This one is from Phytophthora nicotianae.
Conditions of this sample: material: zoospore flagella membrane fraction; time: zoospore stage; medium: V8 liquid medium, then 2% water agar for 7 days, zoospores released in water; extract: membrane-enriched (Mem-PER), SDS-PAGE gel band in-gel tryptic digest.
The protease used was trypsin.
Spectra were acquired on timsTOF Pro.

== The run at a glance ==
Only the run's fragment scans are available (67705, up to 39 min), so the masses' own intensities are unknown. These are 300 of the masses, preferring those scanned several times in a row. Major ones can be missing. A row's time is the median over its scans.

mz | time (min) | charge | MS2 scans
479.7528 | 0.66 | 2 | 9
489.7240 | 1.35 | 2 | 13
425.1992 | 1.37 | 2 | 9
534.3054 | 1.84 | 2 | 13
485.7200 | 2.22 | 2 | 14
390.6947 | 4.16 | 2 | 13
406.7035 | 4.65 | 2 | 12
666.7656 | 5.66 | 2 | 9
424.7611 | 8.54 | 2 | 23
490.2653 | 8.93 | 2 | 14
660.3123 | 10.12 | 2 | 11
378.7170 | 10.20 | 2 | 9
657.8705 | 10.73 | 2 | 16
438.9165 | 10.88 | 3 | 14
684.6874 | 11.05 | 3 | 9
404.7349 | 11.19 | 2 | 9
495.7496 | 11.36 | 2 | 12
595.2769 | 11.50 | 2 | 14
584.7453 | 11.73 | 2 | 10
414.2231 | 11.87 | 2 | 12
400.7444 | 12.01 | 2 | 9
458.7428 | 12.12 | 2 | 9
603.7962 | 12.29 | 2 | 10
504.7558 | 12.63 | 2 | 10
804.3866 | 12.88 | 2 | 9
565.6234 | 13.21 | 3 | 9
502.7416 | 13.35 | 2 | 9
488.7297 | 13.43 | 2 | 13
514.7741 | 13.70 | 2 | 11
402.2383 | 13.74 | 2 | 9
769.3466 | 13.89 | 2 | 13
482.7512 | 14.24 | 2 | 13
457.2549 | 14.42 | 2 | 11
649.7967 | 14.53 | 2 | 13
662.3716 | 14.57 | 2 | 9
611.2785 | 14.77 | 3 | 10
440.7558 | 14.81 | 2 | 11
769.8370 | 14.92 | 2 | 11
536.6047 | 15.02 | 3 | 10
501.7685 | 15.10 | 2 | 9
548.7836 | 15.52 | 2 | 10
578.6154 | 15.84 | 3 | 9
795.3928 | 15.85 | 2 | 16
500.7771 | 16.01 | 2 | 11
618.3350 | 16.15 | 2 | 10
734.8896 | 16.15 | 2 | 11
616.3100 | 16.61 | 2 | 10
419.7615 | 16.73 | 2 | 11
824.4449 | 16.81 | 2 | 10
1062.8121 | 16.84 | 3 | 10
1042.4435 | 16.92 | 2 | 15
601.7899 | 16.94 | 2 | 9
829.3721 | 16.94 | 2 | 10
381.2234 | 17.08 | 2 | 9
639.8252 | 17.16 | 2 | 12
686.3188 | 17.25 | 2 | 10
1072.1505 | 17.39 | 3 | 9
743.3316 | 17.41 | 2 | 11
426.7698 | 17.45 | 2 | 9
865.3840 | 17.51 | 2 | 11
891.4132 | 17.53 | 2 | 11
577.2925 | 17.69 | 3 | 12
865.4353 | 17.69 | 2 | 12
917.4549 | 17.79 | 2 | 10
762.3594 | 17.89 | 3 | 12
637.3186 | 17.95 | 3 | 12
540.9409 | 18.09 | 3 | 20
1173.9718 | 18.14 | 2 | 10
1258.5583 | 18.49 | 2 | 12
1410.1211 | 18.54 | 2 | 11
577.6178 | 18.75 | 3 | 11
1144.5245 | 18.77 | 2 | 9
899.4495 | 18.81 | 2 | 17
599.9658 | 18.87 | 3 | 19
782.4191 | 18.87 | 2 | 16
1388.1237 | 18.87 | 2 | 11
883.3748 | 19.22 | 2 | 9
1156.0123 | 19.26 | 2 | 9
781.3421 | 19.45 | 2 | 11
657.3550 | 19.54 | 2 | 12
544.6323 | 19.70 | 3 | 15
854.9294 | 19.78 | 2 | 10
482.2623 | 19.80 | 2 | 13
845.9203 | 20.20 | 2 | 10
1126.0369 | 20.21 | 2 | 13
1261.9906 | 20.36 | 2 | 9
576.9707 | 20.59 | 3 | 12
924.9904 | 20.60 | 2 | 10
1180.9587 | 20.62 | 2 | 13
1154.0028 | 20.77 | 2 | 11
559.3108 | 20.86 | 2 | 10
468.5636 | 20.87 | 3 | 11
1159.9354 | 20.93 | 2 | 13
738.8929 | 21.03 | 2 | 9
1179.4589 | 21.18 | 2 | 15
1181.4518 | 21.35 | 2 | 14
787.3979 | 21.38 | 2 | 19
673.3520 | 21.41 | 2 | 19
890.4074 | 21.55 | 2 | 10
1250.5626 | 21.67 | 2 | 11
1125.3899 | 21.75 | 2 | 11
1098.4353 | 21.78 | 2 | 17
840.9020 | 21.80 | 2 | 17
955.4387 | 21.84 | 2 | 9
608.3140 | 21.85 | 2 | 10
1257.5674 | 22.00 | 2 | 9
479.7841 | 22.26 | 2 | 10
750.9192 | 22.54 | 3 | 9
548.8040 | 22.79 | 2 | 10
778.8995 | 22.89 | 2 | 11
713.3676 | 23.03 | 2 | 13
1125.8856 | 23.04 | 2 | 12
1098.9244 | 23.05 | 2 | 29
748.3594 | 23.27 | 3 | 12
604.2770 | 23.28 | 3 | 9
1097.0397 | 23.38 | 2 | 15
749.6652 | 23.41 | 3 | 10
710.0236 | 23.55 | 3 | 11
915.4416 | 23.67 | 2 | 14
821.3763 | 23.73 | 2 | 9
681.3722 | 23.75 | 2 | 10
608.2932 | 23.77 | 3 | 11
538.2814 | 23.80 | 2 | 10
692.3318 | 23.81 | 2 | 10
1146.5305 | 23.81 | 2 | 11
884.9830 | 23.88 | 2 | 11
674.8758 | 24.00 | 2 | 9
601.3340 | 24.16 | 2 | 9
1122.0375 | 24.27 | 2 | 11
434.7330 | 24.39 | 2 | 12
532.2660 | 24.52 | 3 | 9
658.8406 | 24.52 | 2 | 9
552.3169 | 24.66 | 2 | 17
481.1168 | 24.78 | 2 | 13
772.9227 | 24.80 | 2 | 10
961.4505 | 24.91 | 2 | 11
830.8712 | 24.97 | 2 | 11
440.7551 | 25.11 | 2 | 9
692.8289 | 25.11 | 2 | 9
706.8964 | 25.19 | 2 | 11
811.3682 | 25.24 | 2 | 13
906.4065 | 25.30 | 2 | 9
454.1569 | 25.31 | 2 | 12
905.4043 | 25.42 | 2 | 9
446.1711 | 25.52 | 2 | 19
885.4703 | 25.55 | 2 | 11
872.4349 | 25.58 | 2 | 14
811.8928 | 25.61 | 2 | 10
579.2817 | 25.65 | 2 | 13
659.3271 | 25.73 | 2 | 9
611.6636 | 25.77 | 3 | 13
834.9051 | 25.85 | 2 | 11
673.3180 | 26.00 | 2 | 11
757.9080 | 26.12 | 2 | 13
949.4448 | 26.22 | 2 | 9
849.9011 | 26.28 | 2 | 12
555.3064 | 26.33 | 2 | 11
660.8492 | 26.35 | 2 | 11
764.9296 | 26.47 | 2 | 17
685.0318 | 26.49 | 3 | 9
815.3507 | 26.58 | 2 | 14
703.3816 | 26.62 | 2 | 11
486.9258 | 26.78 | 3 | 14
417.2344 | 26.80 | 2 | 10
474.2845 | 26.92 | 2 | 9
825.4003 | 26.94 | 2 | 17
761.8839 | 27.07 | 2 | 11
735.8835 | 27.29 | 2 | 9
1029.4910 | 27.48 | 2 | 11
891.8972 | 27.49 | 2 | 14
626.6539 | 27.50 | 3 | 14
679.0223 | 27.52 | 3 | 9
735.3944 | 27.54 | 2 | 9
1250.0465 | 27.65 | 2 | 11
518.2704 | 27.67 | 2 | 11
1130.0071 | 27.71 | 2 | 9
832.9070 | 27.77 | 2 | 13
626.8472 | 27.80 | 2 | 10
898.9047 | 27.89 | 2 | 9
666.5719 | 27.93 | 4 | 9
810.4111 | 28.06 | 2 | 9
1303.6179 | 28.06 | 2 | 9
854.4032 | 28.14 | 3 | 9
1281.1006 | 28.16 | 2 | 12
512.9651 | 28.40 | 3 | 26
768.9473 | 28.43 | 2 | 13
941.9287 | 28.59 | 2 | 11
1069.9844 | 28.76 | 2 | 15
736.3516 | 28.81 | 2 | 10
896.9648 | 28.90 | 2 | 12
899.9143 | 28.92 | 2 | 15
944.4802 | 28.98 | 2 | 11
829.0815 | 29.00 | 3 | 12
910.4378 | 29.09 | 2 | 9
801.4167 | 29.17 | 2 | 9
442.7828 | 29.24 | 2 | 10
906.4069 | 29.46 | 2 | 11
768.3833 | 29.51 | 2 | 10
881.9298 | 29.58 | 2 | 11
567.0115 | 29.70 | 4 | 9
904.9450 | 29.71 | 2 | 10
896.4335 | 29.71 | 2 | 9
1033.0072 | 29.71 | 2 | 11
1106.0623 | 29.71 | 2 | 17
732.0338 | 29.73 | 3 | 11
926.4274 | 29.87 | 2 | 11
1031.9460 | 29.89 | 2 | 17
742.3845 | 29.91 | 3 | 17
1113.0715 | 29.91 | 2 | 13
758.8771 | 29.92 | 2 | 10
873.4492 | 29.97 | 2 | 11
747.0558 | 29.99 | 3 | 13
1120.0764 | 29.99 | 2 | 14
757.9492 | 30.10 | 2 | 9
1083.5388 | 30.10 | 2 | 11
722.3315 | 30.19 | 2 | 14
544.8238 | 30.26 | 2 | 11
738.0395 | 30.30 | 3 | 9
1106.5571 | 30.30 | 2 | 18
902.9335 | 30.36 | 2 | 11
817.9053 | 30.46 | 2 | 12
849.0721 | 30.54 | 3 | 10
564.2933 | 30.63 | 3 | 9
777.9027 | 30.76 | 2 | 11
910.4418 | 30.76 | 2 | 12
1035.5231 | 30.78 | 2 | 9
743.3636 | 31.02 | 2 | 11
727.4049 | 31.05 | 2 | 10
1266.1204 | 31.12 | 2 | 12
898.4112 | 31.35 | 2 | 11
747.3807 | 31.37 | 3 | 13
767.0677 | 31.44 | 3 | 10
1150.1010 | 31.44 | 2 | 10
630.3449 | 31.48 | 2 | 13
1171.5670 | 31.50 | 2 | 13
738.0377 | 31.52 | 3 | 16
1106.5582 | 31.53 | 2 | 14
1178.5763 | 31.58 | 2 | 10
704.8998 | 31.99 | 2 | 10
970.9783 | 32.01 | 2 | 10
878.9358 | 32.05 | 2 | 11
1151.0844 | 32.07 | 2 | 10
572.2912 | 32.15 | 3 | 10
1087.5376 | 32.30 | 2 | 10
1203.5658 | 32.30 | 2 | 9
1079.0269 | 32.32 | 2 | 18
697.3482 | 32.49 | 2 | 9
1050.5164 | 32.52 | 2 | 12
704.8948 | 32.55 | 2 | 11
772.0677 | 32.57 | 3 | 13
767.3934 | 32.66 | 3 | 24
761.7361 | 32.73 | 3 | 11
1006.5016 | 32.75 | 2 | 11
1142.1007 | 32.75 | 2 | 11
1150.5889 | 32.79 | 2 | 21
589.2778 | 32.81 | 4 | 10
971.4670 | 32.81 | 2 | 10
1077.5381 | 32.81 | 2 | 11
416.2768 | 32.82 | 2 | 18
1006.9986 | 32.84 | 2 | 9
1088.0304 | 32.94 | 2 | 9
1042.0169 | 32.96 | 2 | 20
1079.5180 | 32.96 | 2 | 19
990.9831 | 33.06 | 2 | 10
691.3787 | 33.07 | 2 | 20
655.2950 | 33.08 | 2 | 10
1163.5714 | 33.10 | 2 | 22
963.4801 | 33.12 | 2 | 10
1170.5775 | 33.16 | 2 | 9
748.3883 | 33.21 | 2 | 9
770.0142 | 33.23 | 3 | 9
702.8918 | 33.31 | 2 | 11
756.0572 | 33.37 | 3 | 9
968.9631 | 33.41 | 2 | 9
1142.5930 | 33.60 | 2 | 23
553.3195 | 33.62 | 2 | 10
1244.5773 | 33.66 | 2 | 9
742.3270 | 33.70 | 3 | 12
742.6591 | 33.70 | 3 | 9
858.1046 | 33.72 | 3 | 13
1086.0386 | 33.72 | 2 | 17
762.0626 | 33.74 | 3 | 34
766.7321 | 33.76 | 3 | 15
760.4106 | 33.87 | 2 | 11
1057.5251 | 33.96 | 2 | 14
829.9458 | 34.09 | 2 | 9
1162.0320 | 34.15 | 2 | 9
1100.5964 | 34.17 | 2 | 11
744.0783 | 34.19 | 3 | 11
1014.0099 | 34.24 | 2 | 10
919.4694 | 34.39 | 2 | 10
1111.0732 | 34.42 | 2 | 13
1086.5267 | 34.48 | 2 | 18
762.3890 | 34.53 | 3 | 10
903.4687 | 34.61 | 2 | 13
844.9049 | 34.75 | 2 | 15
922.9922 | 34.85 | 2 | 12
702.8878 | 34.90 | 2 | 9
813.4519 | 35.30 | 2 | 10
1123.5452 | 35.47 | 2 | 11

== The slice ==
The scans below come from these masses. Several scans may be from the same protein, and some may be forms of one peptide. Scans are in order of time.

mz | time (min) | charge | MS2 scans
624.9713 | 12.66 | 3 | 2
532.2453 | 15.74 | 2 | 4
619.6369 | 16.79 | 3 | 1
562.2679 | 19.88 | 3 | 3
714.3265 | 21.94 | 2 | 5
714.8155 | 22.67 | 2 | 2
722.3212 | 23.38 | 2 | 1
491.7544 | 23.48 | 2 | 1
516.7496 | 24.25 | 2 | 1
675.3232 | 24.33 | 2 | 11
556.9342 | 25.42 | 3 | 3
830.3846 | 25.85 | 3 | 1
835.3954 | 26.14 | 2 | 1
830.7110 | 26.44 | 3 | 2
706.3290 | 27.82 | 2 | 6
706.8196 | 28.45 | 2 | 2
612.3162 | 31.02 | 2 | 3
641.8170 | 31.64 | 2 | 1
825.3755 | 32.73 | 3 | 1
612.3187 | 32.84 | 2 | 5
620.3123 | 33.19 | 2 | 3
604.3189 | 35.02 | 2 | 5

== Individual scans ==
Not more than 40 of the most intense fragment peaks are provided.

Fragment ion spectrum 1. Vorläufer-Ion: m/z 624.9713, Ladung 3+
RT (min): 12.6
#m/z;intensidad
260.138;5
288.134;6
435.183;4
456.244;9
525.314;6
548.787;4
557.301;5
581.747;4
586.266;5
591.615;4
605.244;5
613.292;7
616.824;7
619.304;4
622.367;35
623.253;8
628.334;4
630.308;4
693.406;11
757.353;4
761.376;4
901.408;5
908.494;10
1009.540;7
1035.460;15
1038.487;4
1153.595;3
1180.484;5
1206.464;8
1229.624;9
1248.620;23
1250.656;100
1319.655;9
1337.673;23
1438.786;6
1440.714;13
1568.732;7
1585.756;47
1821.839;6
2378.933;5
Call: TWM(ox)TSPGSTNTAPHGALK
Match probability: 98%
Protein: Superoxide dismutase (MnSOD1a, Q4TUC7)
Ion assignments: 525.31 y5 | 622.37 y6 | 693.41 y7 | 908.49 y9 | 1009.54 y10 | 548.79 y11^2 | 1153.60 y12 | 1250.66 y13 | 1337.67 y14 | 1585.76 y16 | 288.13 b2 | 623.25 b5 | 1180.48 b11 | 616.82 y13-18^2 | 1319.66 y14-18 | 1568.73 y16-17 | 605.24 b5-18 | 901.41 b9-64 | 260.14 a2 | 619.30 precursor-17^3

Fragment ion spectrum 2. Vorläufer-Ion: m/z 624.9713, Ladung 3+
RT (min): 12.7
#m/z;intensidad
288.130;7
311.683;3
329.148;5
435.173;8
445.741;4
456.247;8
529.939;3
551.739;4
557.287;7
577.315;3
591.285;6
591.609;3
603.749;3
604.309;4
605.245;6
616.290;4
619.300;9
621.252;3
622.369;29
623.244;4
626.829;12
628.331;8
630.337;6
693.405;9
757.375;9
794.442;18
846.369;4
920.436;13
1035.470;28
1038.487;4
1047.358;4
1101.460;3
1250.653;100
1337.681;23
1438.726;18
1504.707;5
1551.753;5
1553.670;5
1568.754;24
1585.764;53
Same precursor as scan 1 and at about the same time. Recurring here: scan 1's b2, b5, y6, y7, y13, y14 and y16.
Call: TWM(ox)TSPGSTNTAPHGALK
Match probability: 80%
Not ruled out: TW(ox)MTSPGSTNTAPHGALK 10%
Protein: Superoxide dismutase (MnSOD1a, Q4TUC7)
Ion assignments, assuming the first: 622.37 y6 | 311.68 y6^2 | 693.41 y7 | 794.44 y8 | 1250.65 y13 | 1337.68 y14 | 1438.73 y15 | 1585.76 y16 | 591.29 y17^3 | 288.13 b2 | 435.17 b3 | 623.24 b5 | 445.74 y9-18^2 | 1568.75 y16-17 | 605.25 b5-18 | 619.30 precursor-17^3 | 329.15 int SPGS

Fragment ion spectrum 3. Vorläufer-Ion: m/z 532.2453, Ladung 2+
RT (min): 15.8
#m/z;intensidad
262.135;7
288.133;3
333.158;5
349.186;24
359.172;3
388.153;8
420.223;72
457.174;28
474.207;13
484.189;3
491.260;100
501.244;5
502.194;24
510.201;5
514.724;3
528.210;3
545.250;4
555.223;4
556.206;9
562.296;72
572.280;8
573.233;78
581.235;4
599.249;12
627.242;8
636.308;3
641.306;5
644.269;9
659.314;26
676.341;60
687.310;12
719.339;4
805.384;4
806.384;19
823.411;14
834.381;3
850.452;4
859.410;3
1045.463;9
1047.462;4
Call: (pyro)-QEFNAAASSR
Match probability: 99%
Protein: Superoxide dismutase (MnSOD1a, Q4TUC7)
Ion assignments: 349.19 y3 | 420.22 y4 | 491.26 y5 | 562.30 y6 | 676.34 y7 | 823.41 y8 | 388.15 b3 | 502.19 b4 | 573.23 b5 | 644.27 b6 | 659.31 y7-17 | 806.38 y8-17 | 484.19 b4-18 | 555.22 b5-18 | 556.21 b5-17 | 627.24 b6-17 | 333.16 int FNA

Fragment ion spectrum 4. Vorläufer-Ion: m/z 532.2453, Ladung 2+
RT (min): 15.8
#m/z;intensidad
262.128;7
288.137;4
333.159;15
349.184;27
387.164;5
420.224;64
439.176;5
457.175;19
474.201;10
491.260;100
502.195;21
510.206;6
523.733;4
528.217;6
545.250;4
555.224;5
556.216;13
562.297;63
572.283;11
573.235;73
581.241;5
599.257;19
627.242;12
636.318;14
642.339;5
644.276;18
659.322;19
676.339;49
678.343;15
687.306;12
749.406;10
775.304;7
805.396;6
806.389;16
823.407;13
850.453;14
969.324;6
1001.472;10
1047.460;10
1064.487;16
The same precursor as scan 3 and at about the same time. Recurring here: that scan's b5, b6, y3, y4, y5, y6, y7 and y8.
Call: (pyro)-QEFNAAASSR
Match probability: 99%
Protein: Superoxide dismutase (MnSOD1a, Q4TUC7)
Ion assignments: 349.18 y3 | 420.22 y4 | 491.26 y5 | 562.30 y6 | 676.34 y7 | 823.41 y8 | 502.20 b4 | 573.24 b5 | 644.28 b6 | 659.32 y7-17 | 805.40 y8-18 | 806.39 y8-17 | 555.22 b5-18 | 627.24 b6-17 | 474.20 a4 | 523.73 precursor-17^2 | 333.16 int FNA

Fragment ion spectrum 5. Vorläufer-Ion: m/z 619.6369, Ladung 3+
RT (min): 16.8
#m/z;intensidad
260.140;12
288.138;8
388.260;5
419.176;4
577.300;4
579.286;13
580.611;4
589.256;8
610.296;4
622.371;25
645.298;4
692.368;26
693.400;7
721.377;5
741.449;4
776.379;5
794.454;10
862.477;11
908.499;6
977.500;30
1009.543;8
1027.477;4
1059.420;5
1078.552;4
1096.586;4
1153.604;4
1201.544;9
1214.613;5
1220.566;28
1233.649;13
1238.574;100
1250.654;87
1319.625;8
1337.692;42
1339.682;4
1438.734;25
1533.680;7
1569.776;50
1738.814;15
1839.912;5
Against scan 1, the neutral mass is about 16.00 Da lighter. The peaks in common include scan 1's b2, y6, y7, y9, y10, y12, y13 and y14. Shifted by that mass: that scan's y16 to 1569.78.
Call: TWMTSPGSTNTAPHGALK
Match probability: 99%
Protein: Superoxide dismutase (MnSOD1a, Q4TUC7)
Ion assignments: 388.26 y4 | 622.37 y6 | 693.40 y7 | 794.45 y8 | 908.50 y9 | 1009.54 y10 | 1096.59 y11 | 1153.60 y12 | 577.30 y12^2 | 1250.65 y13 | 1337.69 y14 | 1438.73 y15 | 1569.78 y16 | 288.14 b2 | 419.18 b3 | 1078.55 y11-18 | 776.38 y16-18^2 | 1738.81 y17-17 | 260.14 a2

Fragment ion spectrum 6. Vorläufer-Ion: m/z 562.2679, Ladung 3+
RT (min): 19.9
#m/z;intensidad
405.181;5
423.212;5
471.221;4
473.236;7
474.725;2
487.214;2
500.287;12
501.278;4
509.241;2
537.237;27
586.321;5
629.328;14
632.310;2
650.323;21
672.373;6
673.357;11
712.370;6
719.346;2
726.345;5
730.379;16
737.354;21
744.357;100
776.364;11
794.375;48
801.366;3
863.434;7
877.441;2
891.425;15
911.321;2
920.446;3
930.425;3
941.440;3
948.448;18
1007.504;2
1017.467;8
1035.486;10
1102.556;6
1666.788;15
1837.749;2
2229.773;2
Call: TRIEEDFGSLDQM(ox)K
Match probability: 99%
Protein: Superoxide dismutase (MnSOD1a, Q4TUC7)
Ion assignments: 537.24 y4 | 650.32 y5 | 737.35 y6 | 794.38 y7 | 941.44 y8 | 471.22 y8^2 | 500.29 b4 | 629.33 b5 | 744.36 b6 | 891.43 b7 | 948.45 b8 | 474.73 b8^2 | 1035.49 b9 | 405.18 y3-17 | 473.24 y4-64 | 586.32 y5-64 | 632.31 y5-18 | 673.36 y6-64 | 719.35 y6-18 | 730.38 y7-64 | 776.36 y7-18 | 877.44 y8-64 | 726.35 b6-18 | 1017.47 b9-18 | 509.24 b9-18^2 | 863.43 a7 | 920.45 a8

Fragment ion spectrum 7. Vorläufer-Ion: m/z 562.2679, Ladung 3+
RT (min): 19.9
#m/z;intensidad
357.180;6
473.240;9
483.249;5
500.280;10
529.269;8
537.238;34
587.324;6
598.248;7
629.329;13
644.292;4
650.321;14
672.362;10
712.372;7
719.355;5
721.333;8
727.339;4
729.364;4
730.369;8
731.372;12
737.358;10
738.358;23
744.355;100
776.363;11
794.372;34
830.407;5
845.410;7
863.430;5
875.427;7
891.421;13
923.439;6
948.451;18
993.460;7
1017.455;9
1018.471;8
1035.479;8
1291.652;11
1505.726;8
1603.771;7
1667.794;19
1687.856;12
The same precursor as scan 6 and at about the same time. Recurring here: scan 6's b6, b7, b8, b9, y4, y5, y6 and y7.
Call: TRIEEDFGSLDQM(ox)K
Match probability: 99%
Protein: Superoxide dismutase (MnSOD1a, Q4TUC7)
Ion assignments: 537.24 y4 | 650.32 y5 | 737.36 y6 | 794.37 y7 | 500.28 b4 | 629.33 b5 | 744.36 b6 | 891.42 b7 | 948.45 b8 | 1035.48 b9 | 473.24 y4-64 | 776.36 y7-18 | 923.44 y8-18 | 483.25 b4-17 | 727.34 b6-17 | 1017.46 b9-18 | 863.43 a7 | 357.18 int LDQ

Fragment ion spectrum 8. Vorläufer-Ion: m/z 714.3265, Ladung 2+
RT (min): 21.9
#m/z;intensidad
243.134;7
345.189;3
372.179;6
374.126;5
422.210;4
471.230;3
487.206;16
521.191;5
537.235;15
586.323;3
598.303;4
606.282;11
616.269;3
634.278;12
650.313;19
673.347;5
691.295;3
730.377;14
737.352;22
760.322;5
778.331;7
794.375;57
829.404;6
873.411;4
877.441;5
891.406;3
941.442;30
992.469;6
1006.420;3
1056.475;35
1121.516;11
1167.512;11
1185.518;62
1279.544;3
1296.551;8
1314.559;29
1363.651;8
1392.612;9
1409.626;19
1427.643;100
Compared with scan 6, this peptide measures about 257.14 Da lighter. The peaks in common include scan 6's y4, y5, y6, y7, y8 and y8^2. Moved by the same mass: scan 6's b5 to 372.18 (b3 here), b6 to 487.21 (b4 here), b7 to 634.28 (b5 here), b8 to 691.30 (b6 here), b9 to 778.33 (b7 here).
Call: IEEDFGSLDQM(ox)K
Match probability: 99%
Protein: Superoxide dismutase (MnSOD1a, Q4TUC7)
Ion assignments: 422.21 y3 | 537.24 y4 | 650.31 y5 | 737.35 y6 | 794.38 y7 | 941.44 y8 | 471.23 y8^2 | 1056.48 y9 | 1185.52 y10 | 1314.56 y11 | 243.13 b2 | 372.18 b3 | 487.21 b4 | 634.28 b5 | 691.30 b6 | 778.33 b7 | 891.41 b8 | 586.32 y5-64 | 730.38 y7-64 | 877.44 y8-64 | 992.47 y9-64 | 1121.52 y10-64 | 1167.51 y10-18 | 1296.55 y11-18 | 616.27 b5-18 | 760.32 b7-18 | 873.41 b8-18 | 606.28 a5 | 1427.64 precursor | 521.19 int EEDF

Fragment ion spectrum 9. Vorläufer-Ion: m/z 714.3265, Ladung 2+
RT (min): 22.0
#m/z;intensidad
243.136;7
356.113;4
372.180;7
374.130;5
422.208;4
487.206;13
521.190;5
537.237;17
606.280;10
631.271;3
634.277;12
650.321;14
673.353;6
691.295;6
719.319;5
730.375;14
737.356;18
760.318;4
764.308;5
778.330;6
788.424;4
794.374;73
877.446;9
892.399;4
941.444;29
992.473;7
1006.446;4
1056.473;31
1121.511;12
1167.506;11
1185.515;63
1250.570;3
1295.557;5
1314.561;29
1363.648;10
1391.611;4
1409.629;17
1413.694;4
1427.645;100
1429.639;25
The same precursor as scan 8 and at about the same time. The peaks in common include scan 8's y4, y5, y6, y7, y8, y9, y10 and y11.
Call: IEEDFGSLDQM(ox)K
Match probability: 99%
Protein: Superoxide dismutase (MnSOD1a, Q4TUC7)
Ion assignments: 422.21 y3 | 537.24 y4 | 650.32 y5 | 737.36 y6 | 794.37 y7 | 941.44 y8 | 1056.47 y9 | 1185.52 y10 | 1314.56 y11 | 243.14 b2 | 372.18 b3 | 487.21 b4 | 634.28 b5 | 691.30 b6 | 778.33 b7 | 1006.45 b9 | 673.35 y6-64 | 730.38 y7-64 | 877.45 y8-64 | 992.47 y9-64 | 1121.51 y10-64 | 1167.51 y10-18 | 760.32 b7-18 | 606.28 a5 | 1427.65 precursor | 521.19 int EEDF

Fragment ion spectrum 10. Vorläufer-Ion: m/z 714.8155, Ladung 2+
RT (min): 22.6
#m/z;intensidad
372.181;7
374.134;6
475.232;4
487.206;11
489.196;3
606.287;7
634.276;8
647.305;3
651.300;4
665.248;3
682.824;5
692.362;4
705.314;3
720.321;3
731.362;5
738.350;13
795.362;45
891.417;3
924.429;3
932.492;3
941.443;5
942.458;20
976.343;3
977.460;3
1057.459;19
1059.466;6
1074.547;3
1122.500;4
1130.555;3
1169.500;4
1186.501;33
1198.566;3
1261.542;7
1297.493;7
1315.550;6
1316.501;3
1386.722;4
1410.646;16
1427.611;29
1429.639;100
Relative to scan 8, the neutral mass is about 0.98 Da heavier. Recurring here: scan 8's b3, b4, b5 and b8. Moved by the same mass: scan 8's y7 to 795.36, y9 to 1057.46, y10 to 1186.50, y11 to 1315.55.
Call: IEEDFGSLDQ(deam)M(ox)K
Match probability: 95%
Protein: Superoxide dismutase (MnSOD1a, Q4TUC7)
Ion assignments: 795.36 y7 | 1057.46 y9 | 1186.50 y10 | 1315.55 y11 | 372.18 b3 | 487.21 b4 | 634.28 b5 | 891.42 b8 | 731.36 y7-64 | 924.43 y8-18 | 1122.50 y10-64 | 682.82 precursor-64^2

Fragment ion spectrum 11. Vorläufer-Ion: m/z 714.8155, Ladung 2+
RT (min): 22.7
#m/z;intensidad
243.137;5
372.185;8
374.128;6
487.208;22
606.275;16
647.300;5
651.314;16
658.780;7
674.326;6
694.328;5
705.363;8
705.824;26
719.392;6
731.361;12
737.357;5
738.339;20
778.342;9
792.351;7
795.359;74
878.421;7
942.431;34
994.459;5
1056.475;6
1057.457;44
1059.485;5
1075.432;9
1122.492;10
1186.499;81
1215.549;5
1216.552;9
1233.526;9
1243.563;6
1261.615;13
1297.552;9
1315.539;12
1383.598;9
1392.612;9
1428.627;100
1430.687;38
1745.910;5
Same precursor as scan 10 and at about the same time. Shared peaks include that scan's b3, b4, y7, y9, y10 and y11.
Call: IEEDFGSLDQ(deam)M(ox)K
Match probability: 95%
Protein: Superoxide dismutase (MnSOD1a, Q4TUC7)
Ion assignments: 651.31 y5 | 738.34 y6 | 795.36 y7 | 942.43 y8 | 1057.46 y9 | 1186.50 y10 | 1315.54 y11 | 243.14 b2 | 372.19 b3 | 487.21 b4 | 731.36 y7-64 | 778.34 y7-17 | 1297.55 y11-18 | 705.82 precursor-18^2 | 1428.63 precursor

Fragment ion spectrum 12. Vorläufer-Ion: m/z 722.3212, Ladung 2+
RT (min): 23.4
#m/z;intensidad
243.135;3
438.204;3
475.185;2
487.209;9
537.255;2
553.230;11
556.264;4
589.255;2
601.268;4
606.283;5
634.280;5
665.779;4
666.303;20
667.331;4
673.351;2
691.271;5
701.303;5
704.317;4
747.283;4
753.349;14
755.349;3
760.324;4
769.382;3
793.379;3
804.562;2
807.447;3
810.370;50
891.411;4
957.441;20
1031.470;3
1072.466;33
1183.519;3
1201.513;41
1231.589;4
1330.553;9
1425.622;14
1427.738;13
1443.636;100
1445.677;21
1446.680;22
Relative to scan 8, the neutral mass is about 15.99 Da heavier. Shared peaks include scan 8's b2, b4, b5 and b8. Moved by the same mass: that scan's y3 to 438.20, y4 to 553.23, y6 to 753.35, y7 to 810.37, y8 to 957.44.
Call: IEEDFGSLDQM(diox)K
Match probability: 90%
Protein: Superoxide dismutase (MnSOD1a, Q4TUC7)
Ion assignments: 438.20 y3 | 553.23 y4 | 753.35 y6 | 810.37 y7 | 957.44 y8 | 1072.47 y9 | 1201.51 y10 | 1330.55 y11 | 665.78 y11^2 | 243.14 b2 | 487.21 b4 | 634.28 b5 | 891.41 b8 | 760.32 b7-18 | 606.28 a5 | 1443.64 precursor

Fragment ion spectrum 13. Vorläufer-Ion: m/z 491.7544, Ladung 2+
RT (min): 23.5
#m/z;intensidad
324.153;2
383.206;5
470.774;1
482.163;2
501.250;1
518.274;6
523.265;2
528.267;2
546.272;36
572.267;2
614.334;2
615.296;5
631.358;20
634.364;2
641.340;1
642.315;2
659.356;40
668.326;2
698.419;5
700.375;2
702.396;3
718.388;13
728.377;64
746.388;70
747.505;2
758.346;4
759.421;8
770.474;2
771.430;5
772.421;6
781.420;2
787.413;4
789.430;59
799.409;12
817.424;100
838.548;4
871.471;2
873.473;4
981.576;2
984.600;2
Call: RPEYISAF
Match probability: 98%
Protein: Superoxide dismutase (MnSOD1a, Q4TUC7)
Ion assignments: 383.21 b3 | 546.27 b4 | 659.36 b5 | 746.39 b6 | 817.42 b7 | 641.34 b5-18 | 728.38 b6-18 | 799.41 b7-18 | 518.27 a4 | 631.36 a5 | 718.39 a6 | 789.43 a7

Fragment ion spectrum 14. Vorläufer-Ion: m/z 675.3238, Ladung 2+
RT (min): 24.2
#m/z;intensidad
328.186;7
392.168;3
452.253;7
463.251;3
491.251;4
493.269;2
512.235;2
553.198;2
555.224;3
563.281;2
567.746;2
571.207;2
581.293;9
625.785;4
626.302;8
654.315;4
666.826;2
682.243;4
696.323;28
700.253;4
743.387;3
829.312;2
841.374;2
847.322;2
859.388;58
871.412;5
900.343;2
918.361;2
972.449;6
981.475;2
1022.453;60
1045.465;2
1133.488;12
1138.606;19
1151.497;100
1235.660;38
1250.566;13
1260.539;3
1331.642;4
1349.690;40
Call: VVEYYDEFASK
Match probability: 99%
Protein: Superoxide dismutase (MnSOD1a, Q4TUC7)
Ion assignments: 452.25 y4 | 581.29 y5 | 696.32 y6 | 859.39 y7 | 1022.45 y8 | 1151.50 y9 | 1250.57 y10 | 625.79 y10^2 | 328.19 b3 | 491.25 b4 | 654.32 b5 | 1045.47 b8 | 563.28 y5-18 | 841.37 y7-18 | 1133.49 y9-18 | 571.21 int EYYD

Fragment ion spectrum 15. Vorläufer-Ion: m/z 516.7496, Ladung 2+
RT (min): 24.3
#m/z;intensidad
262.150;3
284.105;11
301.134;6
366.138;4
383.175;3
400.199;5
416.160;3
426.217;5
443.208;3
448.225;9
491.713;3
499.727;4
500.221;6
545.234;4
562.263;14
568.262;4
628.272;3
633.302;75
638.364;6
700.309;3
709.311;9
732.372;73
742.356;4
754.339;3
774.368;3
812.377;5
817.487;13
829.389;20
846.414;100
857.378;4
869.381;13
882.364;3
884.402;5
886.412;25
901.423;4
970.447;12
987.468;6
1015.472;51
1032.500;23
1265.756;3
Call: WNVANWDK
Match probability: 99%
Protein: Superoxide dismutase (MnSOD1a, Q4TUC7)
Ion assignments: 448.23 y3 | 562.26 y4 | 633.30 y5 | 732.37 y6 | 846.41 y7 | 301.13 b2 | 400.20 b3 | 545.23 y4-17 | 829.39 y7-17 | 284.11 b2-17 | 383.18 b3-17 | 754.34 b6-17 | 1032.50 precursor | 416.16 int NWD

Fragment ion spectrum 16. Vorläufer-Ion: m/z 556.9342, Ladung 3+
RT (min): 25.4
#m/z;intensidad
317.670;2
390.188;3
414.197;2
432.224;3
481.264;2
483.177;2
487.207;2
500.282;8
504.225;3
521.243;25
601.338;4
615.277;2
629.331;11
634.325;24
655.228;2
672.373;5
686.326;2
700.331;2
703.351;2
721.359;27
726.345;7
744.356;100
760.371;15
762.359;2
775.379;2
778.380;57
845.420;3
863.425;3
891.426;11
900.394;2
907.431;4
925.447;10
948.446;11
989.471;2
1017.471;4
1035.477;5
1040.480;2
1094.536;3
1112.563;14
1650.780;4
Against scan 6, this peptide measures about 16.00 Da lighter. Shared peaks include scan 6's b4, b5, b6, b7, b8 and b9. Moved by the same mass: that scan's y4 to 521.24, y5 to 634.33, y6 to 721.36, y7 to 778.38, y8 to 925.45.
Call: TRIEEDFGSLDQMK
Match probability: 99%
Protein: Superoxide dismutase (MnSOD1a, Q4TUC7)
Ion assignments: 521.24 y4 | 634.33 y5 | 317.67 y5^2 | 721.36 y6 | 778.38 y7 | 925.45 y8 | 1040.48 y9 | 500.28 b4 | 629.33 b5 | 744.36 b6 | 891.43 b7 | 948.45 b8 | 1035.48 b9 | 703.35 y6-18 | 760.37 y7-18 | 907.43 y8-18 | 775.38 y13-18^2 | 726.35 b6-18 | 1017.47 b9-18 | 601.34 a5 | 863.43 a7 | 487.21 int IEED

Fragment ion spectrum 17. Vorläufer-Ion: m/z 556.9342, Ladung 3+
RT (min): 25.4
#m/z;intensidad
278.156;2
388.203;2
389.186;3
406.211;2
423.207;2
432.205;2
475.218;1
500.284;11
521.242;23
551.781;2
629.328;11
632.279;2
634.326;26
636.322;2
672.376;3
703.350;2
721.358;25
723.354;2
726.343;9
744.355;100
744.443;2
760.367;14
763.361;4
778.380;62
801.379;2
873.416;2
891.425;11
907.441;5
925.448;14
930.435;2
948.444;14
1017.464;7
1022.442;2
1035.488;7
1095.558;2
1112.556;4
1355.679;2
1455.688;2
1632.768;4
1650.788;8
The same precursor as scan 16 and at about the same time. Shared peaks include scan 16's b7, b8, b9, y4, y5, y6, y7 and y8.
Call: TRIEEDFGSLDQMK
Match probability: 99%
Protein: Superoxide dismutase (MnSOD1a, Q4TUC7)
Ion assignments: 278.16 y2 | 406.21 y3 | 521.24 y4 | 634.33 y5 | 721.36 y6 | 778.38 y7 | 925.45 y8 | 500.28 b4 | 629.33 b5 | 744.36 b6 | 891.43 b7 | 948.44 b8 | 1035.49 b9 | 388.20 y3-18 | 389.19 y3-17 | 703.35 y6-18 | 760.37 y7-18 | 907.44 y8-18 | 726.34 b6-18 | 873.42 b7-18 | 930.44 b8-18 | 1017.46 b9-18

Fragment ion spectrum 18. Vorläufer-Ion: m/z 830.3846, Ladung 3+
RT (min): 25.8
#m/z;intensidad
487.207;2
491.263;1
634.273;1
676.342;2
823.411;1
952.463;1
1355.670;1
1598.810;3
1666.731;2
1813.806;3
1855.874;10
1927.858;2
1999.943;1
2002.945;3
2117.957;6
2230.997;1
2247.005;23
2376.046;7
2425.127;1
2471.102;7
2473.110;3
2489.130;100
Compared with scan 8, this peptide measures about 1061.49 Da heavier. Shared peaks include scan 8's b4 and b5. Moved by the same mass: that scan's y7 to 1855.87 (y17 here), y8 to 2002.95 (y18 here), y9 to 2117.96 (y19 here), y10 to 2247.01 (y20 here), y11 to 2376.05 (y21 here).
Call: IEEDFGSLDQM(ox)KQEFNAAASSR
Match probability: 90%
Protein: Superoxide dismutase (MnSOD1a, Q4TUC7)
Ion assignments: 491.26 y5 | 676.34 y7 | 823.41 y8 | 952.46 y9 | 1355.67 y12 | 1855.87 y17 | 2002.95 y18 | 2117.96 y19 | 2247.01 y20 | 2376.05 y21 | 487.21 b4 | 634.27 b5 | 1666.73 b14 | 1813.81 b15 | 1927.86 b16 | 2489.13 precursor

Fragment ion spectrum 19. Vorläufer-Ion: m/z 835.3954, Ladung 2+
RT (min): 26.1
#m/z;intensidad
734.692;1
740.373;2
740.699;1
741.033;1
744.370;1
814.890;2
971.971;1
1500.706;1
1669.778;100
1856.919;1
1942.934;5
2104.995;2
Call: unidentified

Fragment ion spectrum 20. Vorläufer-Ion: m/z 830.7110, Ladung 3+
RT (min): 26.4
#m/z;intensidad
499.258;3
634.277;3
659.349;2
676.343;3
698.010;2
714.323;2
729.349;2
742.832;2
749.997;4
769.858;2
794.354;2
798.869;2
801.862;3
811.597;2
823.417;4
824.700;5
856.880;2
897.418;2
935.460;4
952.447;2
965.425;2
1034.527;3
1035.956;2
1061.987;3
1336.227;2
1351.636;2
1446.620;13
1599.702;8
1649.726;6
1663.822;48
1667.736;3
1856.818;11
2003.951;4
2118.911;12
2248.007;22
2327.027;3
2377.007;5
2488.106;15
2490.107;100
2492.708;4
Compared with scan 18, the neutral mass is about 0.98 Da heavier. Recurring here: that scan's b5, y7, y8 and y9. Moved by the same mass: that scan's b14 to 1667.74, y17 to 1856.82, y18 to 2003.95, y19 to 2118.91, y20 to 2248.01.
Call: IEEDFGSLDQM(ox)KQ(deam)EFNAAASSR
Match probability: 50%
Not ruled out: IEEDFGSLDQ(deam)M(ox)KQEFNAAASSR 45%
Protein: Superoxide dismutase (MnSOD1a, Q4TUC7)
Ion assignments, assuming the first: 676.34 y7 | 823.42 y8 | 952.45 y9 | 742.83 y13^2 | 1599.70 y14 | 1856.82 y17 | 2003.95 y18 | 2118.91 y19 | 2248.01 y20 | 750.00 y20^3 | 2377.01 y21 | 634.28 b5 | 1667.74 b14 | 1035.96 b18^2 | 1649.73 b14-18 | 824.70 precursor-18^3 | 2490.11 precursor

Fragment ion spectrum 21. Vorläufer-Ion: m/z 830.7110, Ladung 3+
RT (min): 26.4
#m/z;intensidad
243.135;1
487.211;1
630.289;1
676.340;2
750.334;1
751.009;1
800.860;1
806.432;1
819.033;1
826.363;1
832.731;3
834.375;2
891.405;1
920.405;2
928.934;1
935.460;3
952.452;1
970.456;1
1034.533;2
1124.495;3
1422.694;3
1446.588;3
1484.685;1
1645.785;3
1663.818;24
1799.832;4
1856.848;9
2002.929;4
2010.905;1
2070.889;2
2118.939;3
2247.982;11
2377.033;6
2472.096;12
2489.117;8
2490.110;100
Call: IEEDFGSLDQ(deam)M(ox)KQEFNAAASSR
Match probability: 50%
Not ruled out: IEEDFGSLDQM(ox)KQ(deam)EFNAAASSR 50%
Protein: Superoxide dismutase (MnSOD1a, Q4TUC7)
Ion assignments, assuming the first: 676.34 y7 | 952.45 y9 | 1484.69 y13 | 1799.83 y16 | 1856.85 y17 | 928.93 y17^2 | 2118.94 y19 | 2247.98 y20 | 1124.50 y20^2 | 2377.03 y21 | 243.14 b2 | 487.21 b4 | 891.41 b8 | 834.38 b14^2 | 2070.89 b18 | 920.41 y17-17^2 | 2490.11 precursor

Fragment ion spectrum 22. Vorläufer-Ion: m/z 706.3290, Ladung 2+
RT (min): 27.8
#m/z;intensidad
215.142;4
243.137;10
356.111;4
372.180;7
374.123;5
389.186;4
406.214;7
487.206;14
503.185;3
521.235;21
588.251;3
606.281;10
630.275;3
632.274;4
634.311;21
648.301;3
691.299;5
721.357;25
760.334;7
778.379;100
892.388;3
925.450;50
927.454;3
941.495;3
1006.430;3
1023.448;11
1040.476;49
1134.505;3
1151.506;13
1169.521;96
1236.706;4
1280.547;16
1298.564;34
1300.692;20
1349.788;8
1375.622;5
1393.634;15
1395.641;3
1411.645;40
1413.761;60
Against scan 8, this peptide measures about 16.00 Da lighter. Shared peaks include scan 8's b2, b3, b4 and b6. Moved by the same mass: scan 8's y3 to 406.21, y4 to 521.24, y6 to 721.36, y7 to 778.38, y8 to 925.45.
Call: IEEDFGSLDQMK
Match probability: 99%
Protein: Superoxide dismutase (MnSOD1a, Q4TUC7)
Ion assignments: 406.21 y3 | 521.24 y4 | 721.36 y6 | 778.38 y7 | 925.45 y8 | 1040.48 y9 | 1169.52 y10 | 1298.56 y11 | 243.14 b2 | 372.18 b3 | 487.21 b4 | 691.30 b6 | 1006.43 b9 | 1134.51 b10 | 389.19 y3-17 | 1023.45 y9-17 | 1151.51 y10-18 | 1280.55 y11-18 | 215.14 a2 | 1411.65 precursor | 356.11 int EED-18 | 374.12 int EED

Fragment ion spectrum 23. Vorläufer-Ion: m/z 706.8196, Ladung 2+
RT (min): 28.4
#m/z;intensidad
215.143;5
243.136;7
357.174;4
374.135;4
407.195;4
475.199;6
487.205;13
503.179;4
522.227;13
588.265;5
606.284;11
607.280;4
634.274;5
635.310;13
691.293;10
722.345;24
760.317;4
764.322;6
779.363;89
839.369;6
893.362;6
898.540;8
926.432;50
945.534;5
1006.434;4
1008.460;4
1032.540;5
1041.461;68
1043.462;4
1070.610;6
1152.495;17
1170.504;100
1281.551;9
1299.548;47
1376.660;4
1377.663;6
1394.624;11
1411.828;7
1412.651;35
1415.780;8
Compared with scan 22, this peptide measures about 0.98 Da heavier. Shared peaks include that scan's b2, b4, b6 and b9. Moved by the same mass: that scan's y3 to 407.20, y4 to 522.23, y6 to 722.35, y7 to 779.36, y8 to 926.43.
Call: IEEDFGSLDQ(deam)MK
Match probability: 95%
Protein: Superoxide dismutase (MnSOD1a, Q4TUC7)
Ion assignments: 407.20 y3 | 522.23 y4 | 635.31 y5 | 722.35 y6 | 779.36 y7 | 926.43 y8 | 1041.46 y9 | 1170.50 y10 | 1299.55 y11 | 243.14 b2 | 487.21 b4 | 634.27 b5 | 691.29 b6 | 1006.43 b9 | 1152.50 y10-18 | 760.32 b7-18 | 215.14 a2 | 606.28 a5

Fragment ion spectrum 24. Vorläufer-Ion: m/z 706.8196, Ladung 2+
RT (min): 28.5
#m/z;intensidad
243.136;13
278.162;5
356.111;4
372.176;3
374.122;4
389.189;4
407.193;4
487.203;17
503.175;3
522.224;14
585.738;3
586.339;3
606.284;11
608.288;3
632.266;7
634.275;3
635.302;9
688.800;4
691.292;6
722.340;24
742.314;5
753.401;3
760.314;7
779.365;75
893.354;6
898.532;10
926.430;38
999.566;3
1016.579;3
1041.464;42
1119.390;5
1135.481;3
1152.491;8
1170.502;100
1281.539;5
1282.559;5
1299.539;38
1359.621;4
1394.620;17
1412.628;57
The same precursor as scan 23 and at about the same time. Recurring here: scan 23's y4, y5, y6, y7, y8, y9, y10 and y11.
Call: IEEDFGSLDQ(deam)MK
Match probability: 99%
Protein: Superoxide dismutase (MnSOD1a, Q4TUC7)
Ion assignments: 407.19 y3 | 522.22 y4 | 635.30 y5 | 722.34 y6 | 779.37 y7 | 926.43 y8 | 1041.46 y9 | 1170.50 y10 | 1299.54 y11 | 243.14 b2 | 372.18 b3 | 487.20 b4 | 634.28 b5 | 691.29 b6 | 1135.48 b10 | 389.19 y3-18 | 1152.49 y10-18 | 1281.54 y11-18 | 760.31 b7-18 | 1412.63 precursor | 356.11 int EED-18 | 374.12 int EED

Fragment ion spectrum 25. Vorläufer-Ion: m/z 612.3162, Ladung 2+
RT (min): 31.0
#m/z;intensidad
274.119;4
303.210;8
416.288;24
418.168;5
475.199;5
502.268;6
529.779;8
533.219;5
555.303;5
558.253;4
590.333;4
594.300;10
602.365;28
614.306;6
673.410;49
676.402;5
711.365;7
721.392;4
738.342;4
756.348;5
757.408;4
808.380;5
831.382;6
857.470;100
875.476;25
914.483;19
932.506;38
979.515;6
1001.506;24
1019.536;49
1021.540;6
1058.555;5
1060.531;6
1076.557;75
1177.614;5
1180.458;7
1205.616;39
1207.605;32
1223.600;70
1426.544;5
Call: FGSGW(ox)AWLGVK
Match probability: 90%
Protein: Superoxide dismutase (MnSOD1a, Q4TUC7)
Ion assignments: 416.29 y4 | 602.37 y5 | 673.41 y6 | 875.48 y7 | 932.51 y8 | 1019.54 y9 | 1076.56 y10 | 1001.51 y9-18 | 1058.56 y10-18 | 529.78 y10-18^2 | 274.12 b3-18 | 533.22 b5-18

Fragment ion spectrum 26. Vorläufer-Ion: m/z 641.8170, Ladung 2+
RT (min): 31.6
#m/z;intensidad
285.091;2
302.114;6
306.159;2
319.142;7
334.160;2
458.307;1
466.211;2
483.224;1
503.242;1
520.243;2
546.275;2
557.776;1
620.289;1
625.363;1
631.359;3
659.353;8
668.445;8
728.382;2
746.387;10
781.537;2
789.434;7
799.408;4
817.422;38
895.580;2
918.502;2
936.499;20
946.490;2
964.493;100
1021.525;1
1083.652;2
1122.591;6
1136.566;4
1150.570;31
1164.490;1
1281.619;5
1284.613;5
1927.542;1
Compared with scan 13, this peptide measures about 300.13 Da heavier. The peaks in common include scan 13's b4, b5, b6 and b7.
Call: RPEYISAFWN
Match probability: 99%
Protein: Superoxide dismutase (MnSOD1a, Q4TUC7)
Ion assignments: 319.14 y2 | 466.21 y3 | 546.28 b4 | 659.35 b5 | 746.39 b6 | 817.42 b7 | 964.49 b8 | 1150.57 b9 | 302.11 y2-17 | 728.38 b6-18 | 799.41 b7-18 | 946.49 b8-18 | 631.36 a5 | 789.43 a7 | 936.50 a8

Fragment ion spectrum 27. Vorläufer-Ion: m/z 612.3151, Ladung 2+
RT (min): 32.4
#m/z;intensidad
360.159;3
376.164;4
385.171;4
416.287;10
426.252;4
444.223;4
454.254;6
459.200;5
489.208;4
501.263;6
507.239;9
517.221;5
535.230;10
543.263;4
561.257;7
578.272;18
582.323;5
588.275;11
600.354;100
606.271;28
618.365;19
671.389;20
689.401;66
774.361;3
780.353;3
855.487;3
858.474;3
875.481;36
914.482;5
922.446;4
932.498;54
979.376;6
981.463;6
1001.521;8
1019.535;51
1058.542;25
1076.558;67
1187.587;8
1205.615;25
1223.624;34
The same precursor as scan 25. A modification may sit on another residue here, which would move the fragments between the two sites. Recurring here: that scan's y4, y7, y8, y9 and y10.
Call: FGSGWAW(ox)LGVK
Match probability: 90%
Protein: Superoxide dismutase (MnSOD1a, Q4TUC7)
Ion assignments: 416.29 y4 | 618.37 y5 | 689.40 y6 | 875.48 y7 | 932.50 y8 | 1019.54 y9 | 1076.56 y10 | 535.23 b5 | 606.27 b6 | 1001.52 y9-18 | 501.26 y9-18^2 | 1058.54 y10-18 | 517.22 b5-18 | 507.24 a5 | 578.27 a6 | 1223.62 precursor | 444.22 int AW(ox)LG

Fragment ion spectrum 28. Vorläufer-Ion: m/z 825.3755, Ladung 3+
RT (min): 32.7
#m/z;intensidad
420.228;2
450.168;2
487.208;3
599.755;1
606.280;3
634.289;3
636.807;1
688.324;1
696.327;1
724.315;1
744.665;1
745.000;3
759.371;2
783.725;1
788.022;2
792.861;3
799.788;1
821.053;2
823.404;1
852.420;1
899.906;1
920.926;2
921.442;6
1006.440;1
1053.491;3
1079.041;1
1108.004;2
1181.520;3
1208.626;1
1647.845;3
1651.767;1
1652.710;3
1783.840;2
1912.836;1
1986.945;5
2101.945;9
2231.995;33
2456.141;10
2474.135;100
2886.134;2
Compared with scan 23, this peptide measures about 1061.48 Da heavier. Recurring here: that scan's b4 and b9. Shifted by that mass: that scan's y6 to 1783.84 (y16 here), y10 to 2232.00 (y20 here).
Call: IEEDFGSLDQ(deam)MKQEFNAAASSR
Match probability: 70%
Not ruled out: IEEDFGSLDQMKQ(deam)EFNAAASSR 15%
Protein: Superoxide dismutase (MnSOD1a, Q4TUC7)
Ion assignments, assuming the first: 420.23 y4 | 823.40 y8 | 1208.63 y11 | 1783.84 y16 | 920.93 y17^2 | 2232.00 y20 | 487.21 b4 | 1006.44 b9 | 899.91 b15^2 | 1912.84 b16 | 1108.00 y20-17^2 | 2474.14 precursor

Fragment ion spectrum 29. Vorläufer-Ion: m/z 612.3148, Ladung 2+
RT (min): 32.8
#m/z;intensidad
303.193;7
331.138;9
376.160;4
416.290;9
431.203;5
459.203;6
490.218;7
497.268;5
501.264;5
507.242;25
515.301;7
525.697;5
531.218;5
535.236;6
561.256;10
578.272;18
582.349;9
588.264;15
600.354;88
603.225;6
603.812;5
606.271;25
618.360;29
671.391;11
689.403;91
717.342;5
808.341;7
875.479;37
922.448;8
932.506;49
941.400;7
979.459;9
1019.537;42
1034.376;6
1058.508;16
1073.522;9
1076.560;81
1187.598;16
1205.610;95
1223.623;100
The same precursor as scan 27 and at about the same time. Recurring here: scan 27's b6, y4, y5, y6, y7, y8, y9 and y10.
Call: FGSGWAW(ox)LGVK
Match probability: 90%
Protein: Superoxide dismutase (MnSOD1a, Q4TUC7)
Ion assignments: 416.29 y4 | 618.36 y5 | 689.40 y6 | 875.48 y7 | 932.51 y8 | 1019.54 y9 | 1076.56 y10 | 535.24 b5 | 606.27 b6 | 808.34 b7 | 501.26 y9-18^2 | 588.26 b6-18 | 507.24 a5 | 578.27 a6 | 1223.62 precursor

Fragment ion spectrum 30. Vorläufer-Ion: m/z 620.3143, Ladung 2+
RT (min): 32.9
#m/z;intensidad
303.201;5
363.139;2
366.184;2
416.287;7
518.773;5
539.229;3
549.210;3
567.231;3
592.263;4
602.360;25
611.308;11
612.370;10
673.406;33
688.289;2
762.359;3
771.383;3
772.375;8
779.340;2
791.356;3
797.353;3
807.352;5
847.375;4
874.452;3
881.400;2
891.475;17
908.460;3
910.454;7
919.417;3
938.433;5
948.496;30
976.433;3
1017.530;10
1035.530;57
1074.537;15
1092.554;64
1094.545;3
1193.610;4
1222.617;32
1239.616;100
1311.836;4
Against scan 25, this peptide measures about 16.00 Da heavier. Shared peaks include scan 25's y4, y5 and y6. Moved by the same mass: that scan's y7 to 891.48, y8 to 948.50, y9 to 1035.53, y10 to 1092.55.
Call: FGSGW(diox)AWLGVK
Match probability: 90%
Protein: Superoxide dismutase (MnSOD1a, Q4TUC7)
Ion assignments: 303.20 y3 | 416.29 y4 | 602.36 y5 | 673.41 y6 | 891.48 y7 | 948.50 y8 | 1035.53 y9 | 1092.55 y10 | 567.23 b5 | 874.45 y7-17 | 1017.53 y9-18 | 1074.54 y10-18 | 549.21 b5-18 | 919.42 b8-18 | 976.43 b9-18 | 539.23 a5 | 611.31 precursor-18^2 | 1239.62 precursor

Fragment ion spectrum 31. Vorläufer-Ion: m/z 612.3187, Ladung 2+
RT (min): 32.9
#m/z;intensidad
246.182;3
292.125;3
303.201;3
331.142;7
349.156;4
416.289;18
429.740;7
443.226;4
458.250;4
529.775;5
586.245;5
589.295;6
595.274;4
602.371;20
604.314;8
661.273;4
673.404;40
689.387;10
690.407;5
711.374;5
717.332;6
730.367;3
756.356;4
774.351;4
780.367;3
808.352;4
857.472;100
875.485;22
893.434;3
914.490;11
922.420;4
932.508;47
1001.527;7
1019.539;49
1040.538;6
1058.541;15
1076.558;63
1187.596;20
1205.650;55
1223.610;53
Same precursor as scan 25, but 2 min later. The peaks in common include that scan's y4, y5, y6, y7, y8, y9 and y10.
Call: FGSGW(ox)AWLGVK
Match probability: 75%
Protein: Superoxide dismutase (MnSOD1a, Q4TUC7), if the peptide is right
Ion assignments: 246.18 y2 | 303.20 y3 | 416.29 y4 | 602.37 y5 | 673.40 y6 | 875.49 y7 | 932.51 y8 | 1019.54 y9 | 1076.56 y10 | 292.13 b3 | 349.16 b4 | 808.35 b7 | 429.74 y7-17^2 | 458.25 y8-17^2 | 1001.53 y9-18 | 1058.54 y10-18 | 529.78 y10-18^2 | 331.14 b4-18

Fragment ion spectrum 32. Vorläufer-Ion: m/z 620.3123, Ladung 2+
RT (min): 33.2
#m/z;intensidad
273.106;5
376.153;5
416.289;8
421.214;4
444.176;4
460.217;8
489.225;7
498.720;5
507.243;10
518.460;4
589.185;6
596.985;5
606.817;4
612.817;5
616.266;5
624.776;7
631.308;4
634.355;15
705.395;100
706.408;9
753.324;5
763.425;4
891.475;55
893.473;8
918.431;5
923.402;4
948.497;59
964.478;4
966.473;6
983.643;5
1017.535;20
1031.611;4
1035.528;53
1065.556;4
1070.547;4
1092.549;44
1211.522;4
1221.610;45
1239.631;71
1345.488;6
The same precursor as scan 30 and at about the same time. A modification may sit on another residue here, which would move the fragments between the two sites. The peaks in common include scan 30's y4, y7, y8, y9 and y10.
Call: FGSGWAW(diox)LGVK
Match probability: 90%
Protein: Superoxide dismutase (MnSOD1a, Q4TUC7)
Ion assignments: 416.29 y4 | 634.36 y5 | 705.40 y6 | 891.48 y7 | 948.50 y8 | 1035.53 y9 | 1092.55 y10 | 460.22 int AW(diox)LG

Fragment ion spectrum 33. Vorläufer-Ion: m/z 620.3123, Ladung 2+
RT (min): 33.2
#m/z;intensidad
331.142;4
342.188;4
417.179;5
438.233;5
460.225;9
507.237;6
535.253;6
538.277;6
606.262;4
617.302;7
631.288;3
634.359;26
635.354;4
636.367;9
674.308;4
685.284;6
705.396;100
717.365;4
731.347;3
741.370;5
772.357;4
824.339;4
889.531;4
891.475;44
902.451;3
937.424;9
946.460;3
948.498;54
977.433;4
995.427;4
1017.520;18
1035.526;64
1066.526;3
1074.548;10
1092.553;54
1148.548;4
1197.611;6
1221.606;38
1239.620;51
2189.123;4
Same precursor as scan 32 and at about the same time. Recurring here: that scan's y5, y6, y7, y8, y9 and y10.
Call: FGSGWAW(diox)LGVK
Match probability: 90%
Protein: Superoxide dismutase (MnSOD1a, Q4TUC7)
Ion assignments: 634.36 y5 | 705.40 y6 | 891.48 y7 | 948.50 y8 | 1035.53 y9 | 1092.55 y10 | 824.34 b7 | 937.42 b8 | 1017.52 y9-18 | 1074.55 y10-18 | 331.14 b4-18 | 1239.62 precursor

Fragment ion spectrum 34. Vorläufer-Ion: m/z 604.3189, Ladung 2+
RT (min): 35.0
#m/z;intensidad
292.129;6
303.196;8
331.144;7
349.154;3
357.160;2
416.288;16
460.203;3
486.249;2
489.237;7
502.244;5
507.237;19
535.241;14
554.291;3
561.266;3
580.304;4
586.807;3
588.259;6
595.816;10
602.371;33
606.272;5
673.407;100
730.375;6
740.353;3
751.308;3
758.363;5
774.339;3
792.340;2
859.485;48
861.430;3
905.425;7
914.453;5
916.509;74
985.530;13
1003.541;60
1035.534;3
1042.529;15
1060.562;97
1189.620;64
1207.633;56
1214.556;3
Relative to scan 29, the neutral mass is about 15.99 Da lighter. Shared peaks include that scan's b6 and y4. Shifted by that mass: scan 29's b7 to 792.34, y5 to 602.37, y6 to 673.41, y7 to 859.49, y8 to 916.51.
Call: FGSGWAWLGVK
Match probability: 99%
Protein: Superoxide dismutase (MnSOD1a, Q4TUC7)
Ion assignments: 416.29 y4 | 602.37 y5 | 673.41 y6 | 859.49 y7 | 916.51 y8 | 1003.54 y9 | 1060.56 y10 | 292.13 b3 | 349.15 b4 | 606.27 b6 | 792.34 b7 | 905.43 b8 | 985.53 y9-18 | 331.14 b4-18 | 588.26 b6-18 | 774.34 b7-18 | 1207.63 precursor

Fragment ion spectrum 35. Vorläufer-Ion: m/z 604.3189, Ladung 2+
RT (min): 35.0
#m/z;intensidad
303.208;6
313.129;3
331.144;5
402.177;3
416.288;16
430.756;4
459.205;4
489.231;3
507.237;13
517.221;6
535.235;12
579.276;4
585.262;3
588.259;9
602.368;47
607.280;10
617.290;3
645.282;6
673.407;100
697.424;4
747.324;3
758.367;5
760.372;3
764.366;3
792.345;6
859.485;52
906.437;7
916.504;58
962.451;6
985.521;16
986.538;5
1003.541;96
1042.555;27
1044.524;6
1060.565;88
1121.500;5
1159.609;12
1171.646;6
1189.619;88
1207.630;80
Same precursor as scan 34 and at about the same time. Recurring here: scan 34's b7, y4, y5, y6, y7, y8, y9 and y10.
Call: FGSGWAWLGVK
Match probability: 99%
Protein: Superoxide dismutase (MnSOD1a, Q4TUC7)
Ion assignments: 303.21 y3 | 416.29 y4 | 602.37 y5 | 673.41 y6 | 859.49 y7 | 916.50 y8 | 1003.54 y9 | 1060.57 y10 | 535.24 b5 | 792.35 b7 | 962.45 b9 | 985.52 y9-18 | 1042.56 y10-18 | 331.14 b4-18 | 517.22 b5-18 | 588.26 b6-18 | 507.24 a5 | 1207.63 precursor | 402.18 int SGWA

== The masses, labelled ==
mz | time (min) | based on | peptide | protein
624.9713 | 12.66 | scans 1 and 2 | TWM(ox)TSPGSTNTAPHGALK | MnSOD1a
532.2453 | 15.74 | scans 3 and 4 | (pyro)-QEFNAAASSR | MnSOD1a
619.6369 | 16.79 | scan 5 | TWMTSPGSTNTAPHGALK | MnSOD1a
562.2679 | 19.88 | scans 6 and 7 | TRIEEDFGSLDQM(ox)K | MnSOD1a
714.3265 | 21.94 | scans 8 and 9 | IEEDFGSLDQM(ox)K | MnSOD1a
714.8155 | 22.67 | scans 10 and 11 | IEEDFGSLDQ(deam)M(ox)K | MnSOD1a
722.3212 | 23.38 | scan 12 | IEEDFGSLDQM(diox)K | MnSOD1a
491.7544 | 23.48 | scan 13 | RPEYISAF | MnSOD1a
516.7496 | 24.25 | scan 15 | WNVANWDK | MnSOD1a
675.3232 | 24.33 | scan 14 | VVEYYDEFASK | MnSOD1a
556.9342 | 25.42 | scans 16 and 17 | TRIEEDFGSLDQMK | MnSOD1a
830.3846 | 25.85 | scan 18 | IEEDFGSLDQM(ox)KQEFNAAASSR | MnSOD1a
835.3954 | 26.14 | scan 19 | not assigned | -
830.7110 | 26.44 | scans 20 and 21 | IEEDFGSLDQM(ox)KQ(deam)EFNAAASSR (site uncertain) | MnSOD1a
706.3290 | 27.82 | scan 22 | IEEDFGSLDQMK | MnSOD1a
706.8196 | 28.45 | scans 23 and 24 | IEEDFGSLDQ(deam)MK | MnSOD1a
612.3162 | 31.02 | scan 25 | FGSGW(ox)AWLGVK | MnSOD1a
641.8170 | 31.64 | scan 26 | RPEYISAFWN | MnSOD1a
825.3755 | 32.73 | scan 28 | IEEDFGSLDQ(deam)MKQEFNAAASSR (site uncertain) | MnSOD1a
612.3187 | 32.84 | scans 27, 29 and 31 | FGSGWAW(ox)LGVK | MnSOD1a
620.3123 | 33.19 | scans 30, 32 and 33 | FGSGW(diox)AWLGVK | MnSOD1a
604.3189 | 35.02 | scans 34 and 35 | FGSGWAWLGVK | MnSOD1a

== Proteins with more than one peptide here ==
- Scans 1, 2, 3, 4, 5, 6, 7, 8, 9, 10, 11, 12, 13, 14, 15, 16, 17, 18, 20, 21, 22, 23, 24, 25, 26, 27, 28, 29, 30, 32, 33, 34 and 35: 10 peptides of Superoxide dismutase (MnSOD1a, Q4TUC7). These scans cover residues 83-135 and 181-207 of its 213 residues. Scan 31 may belong here too.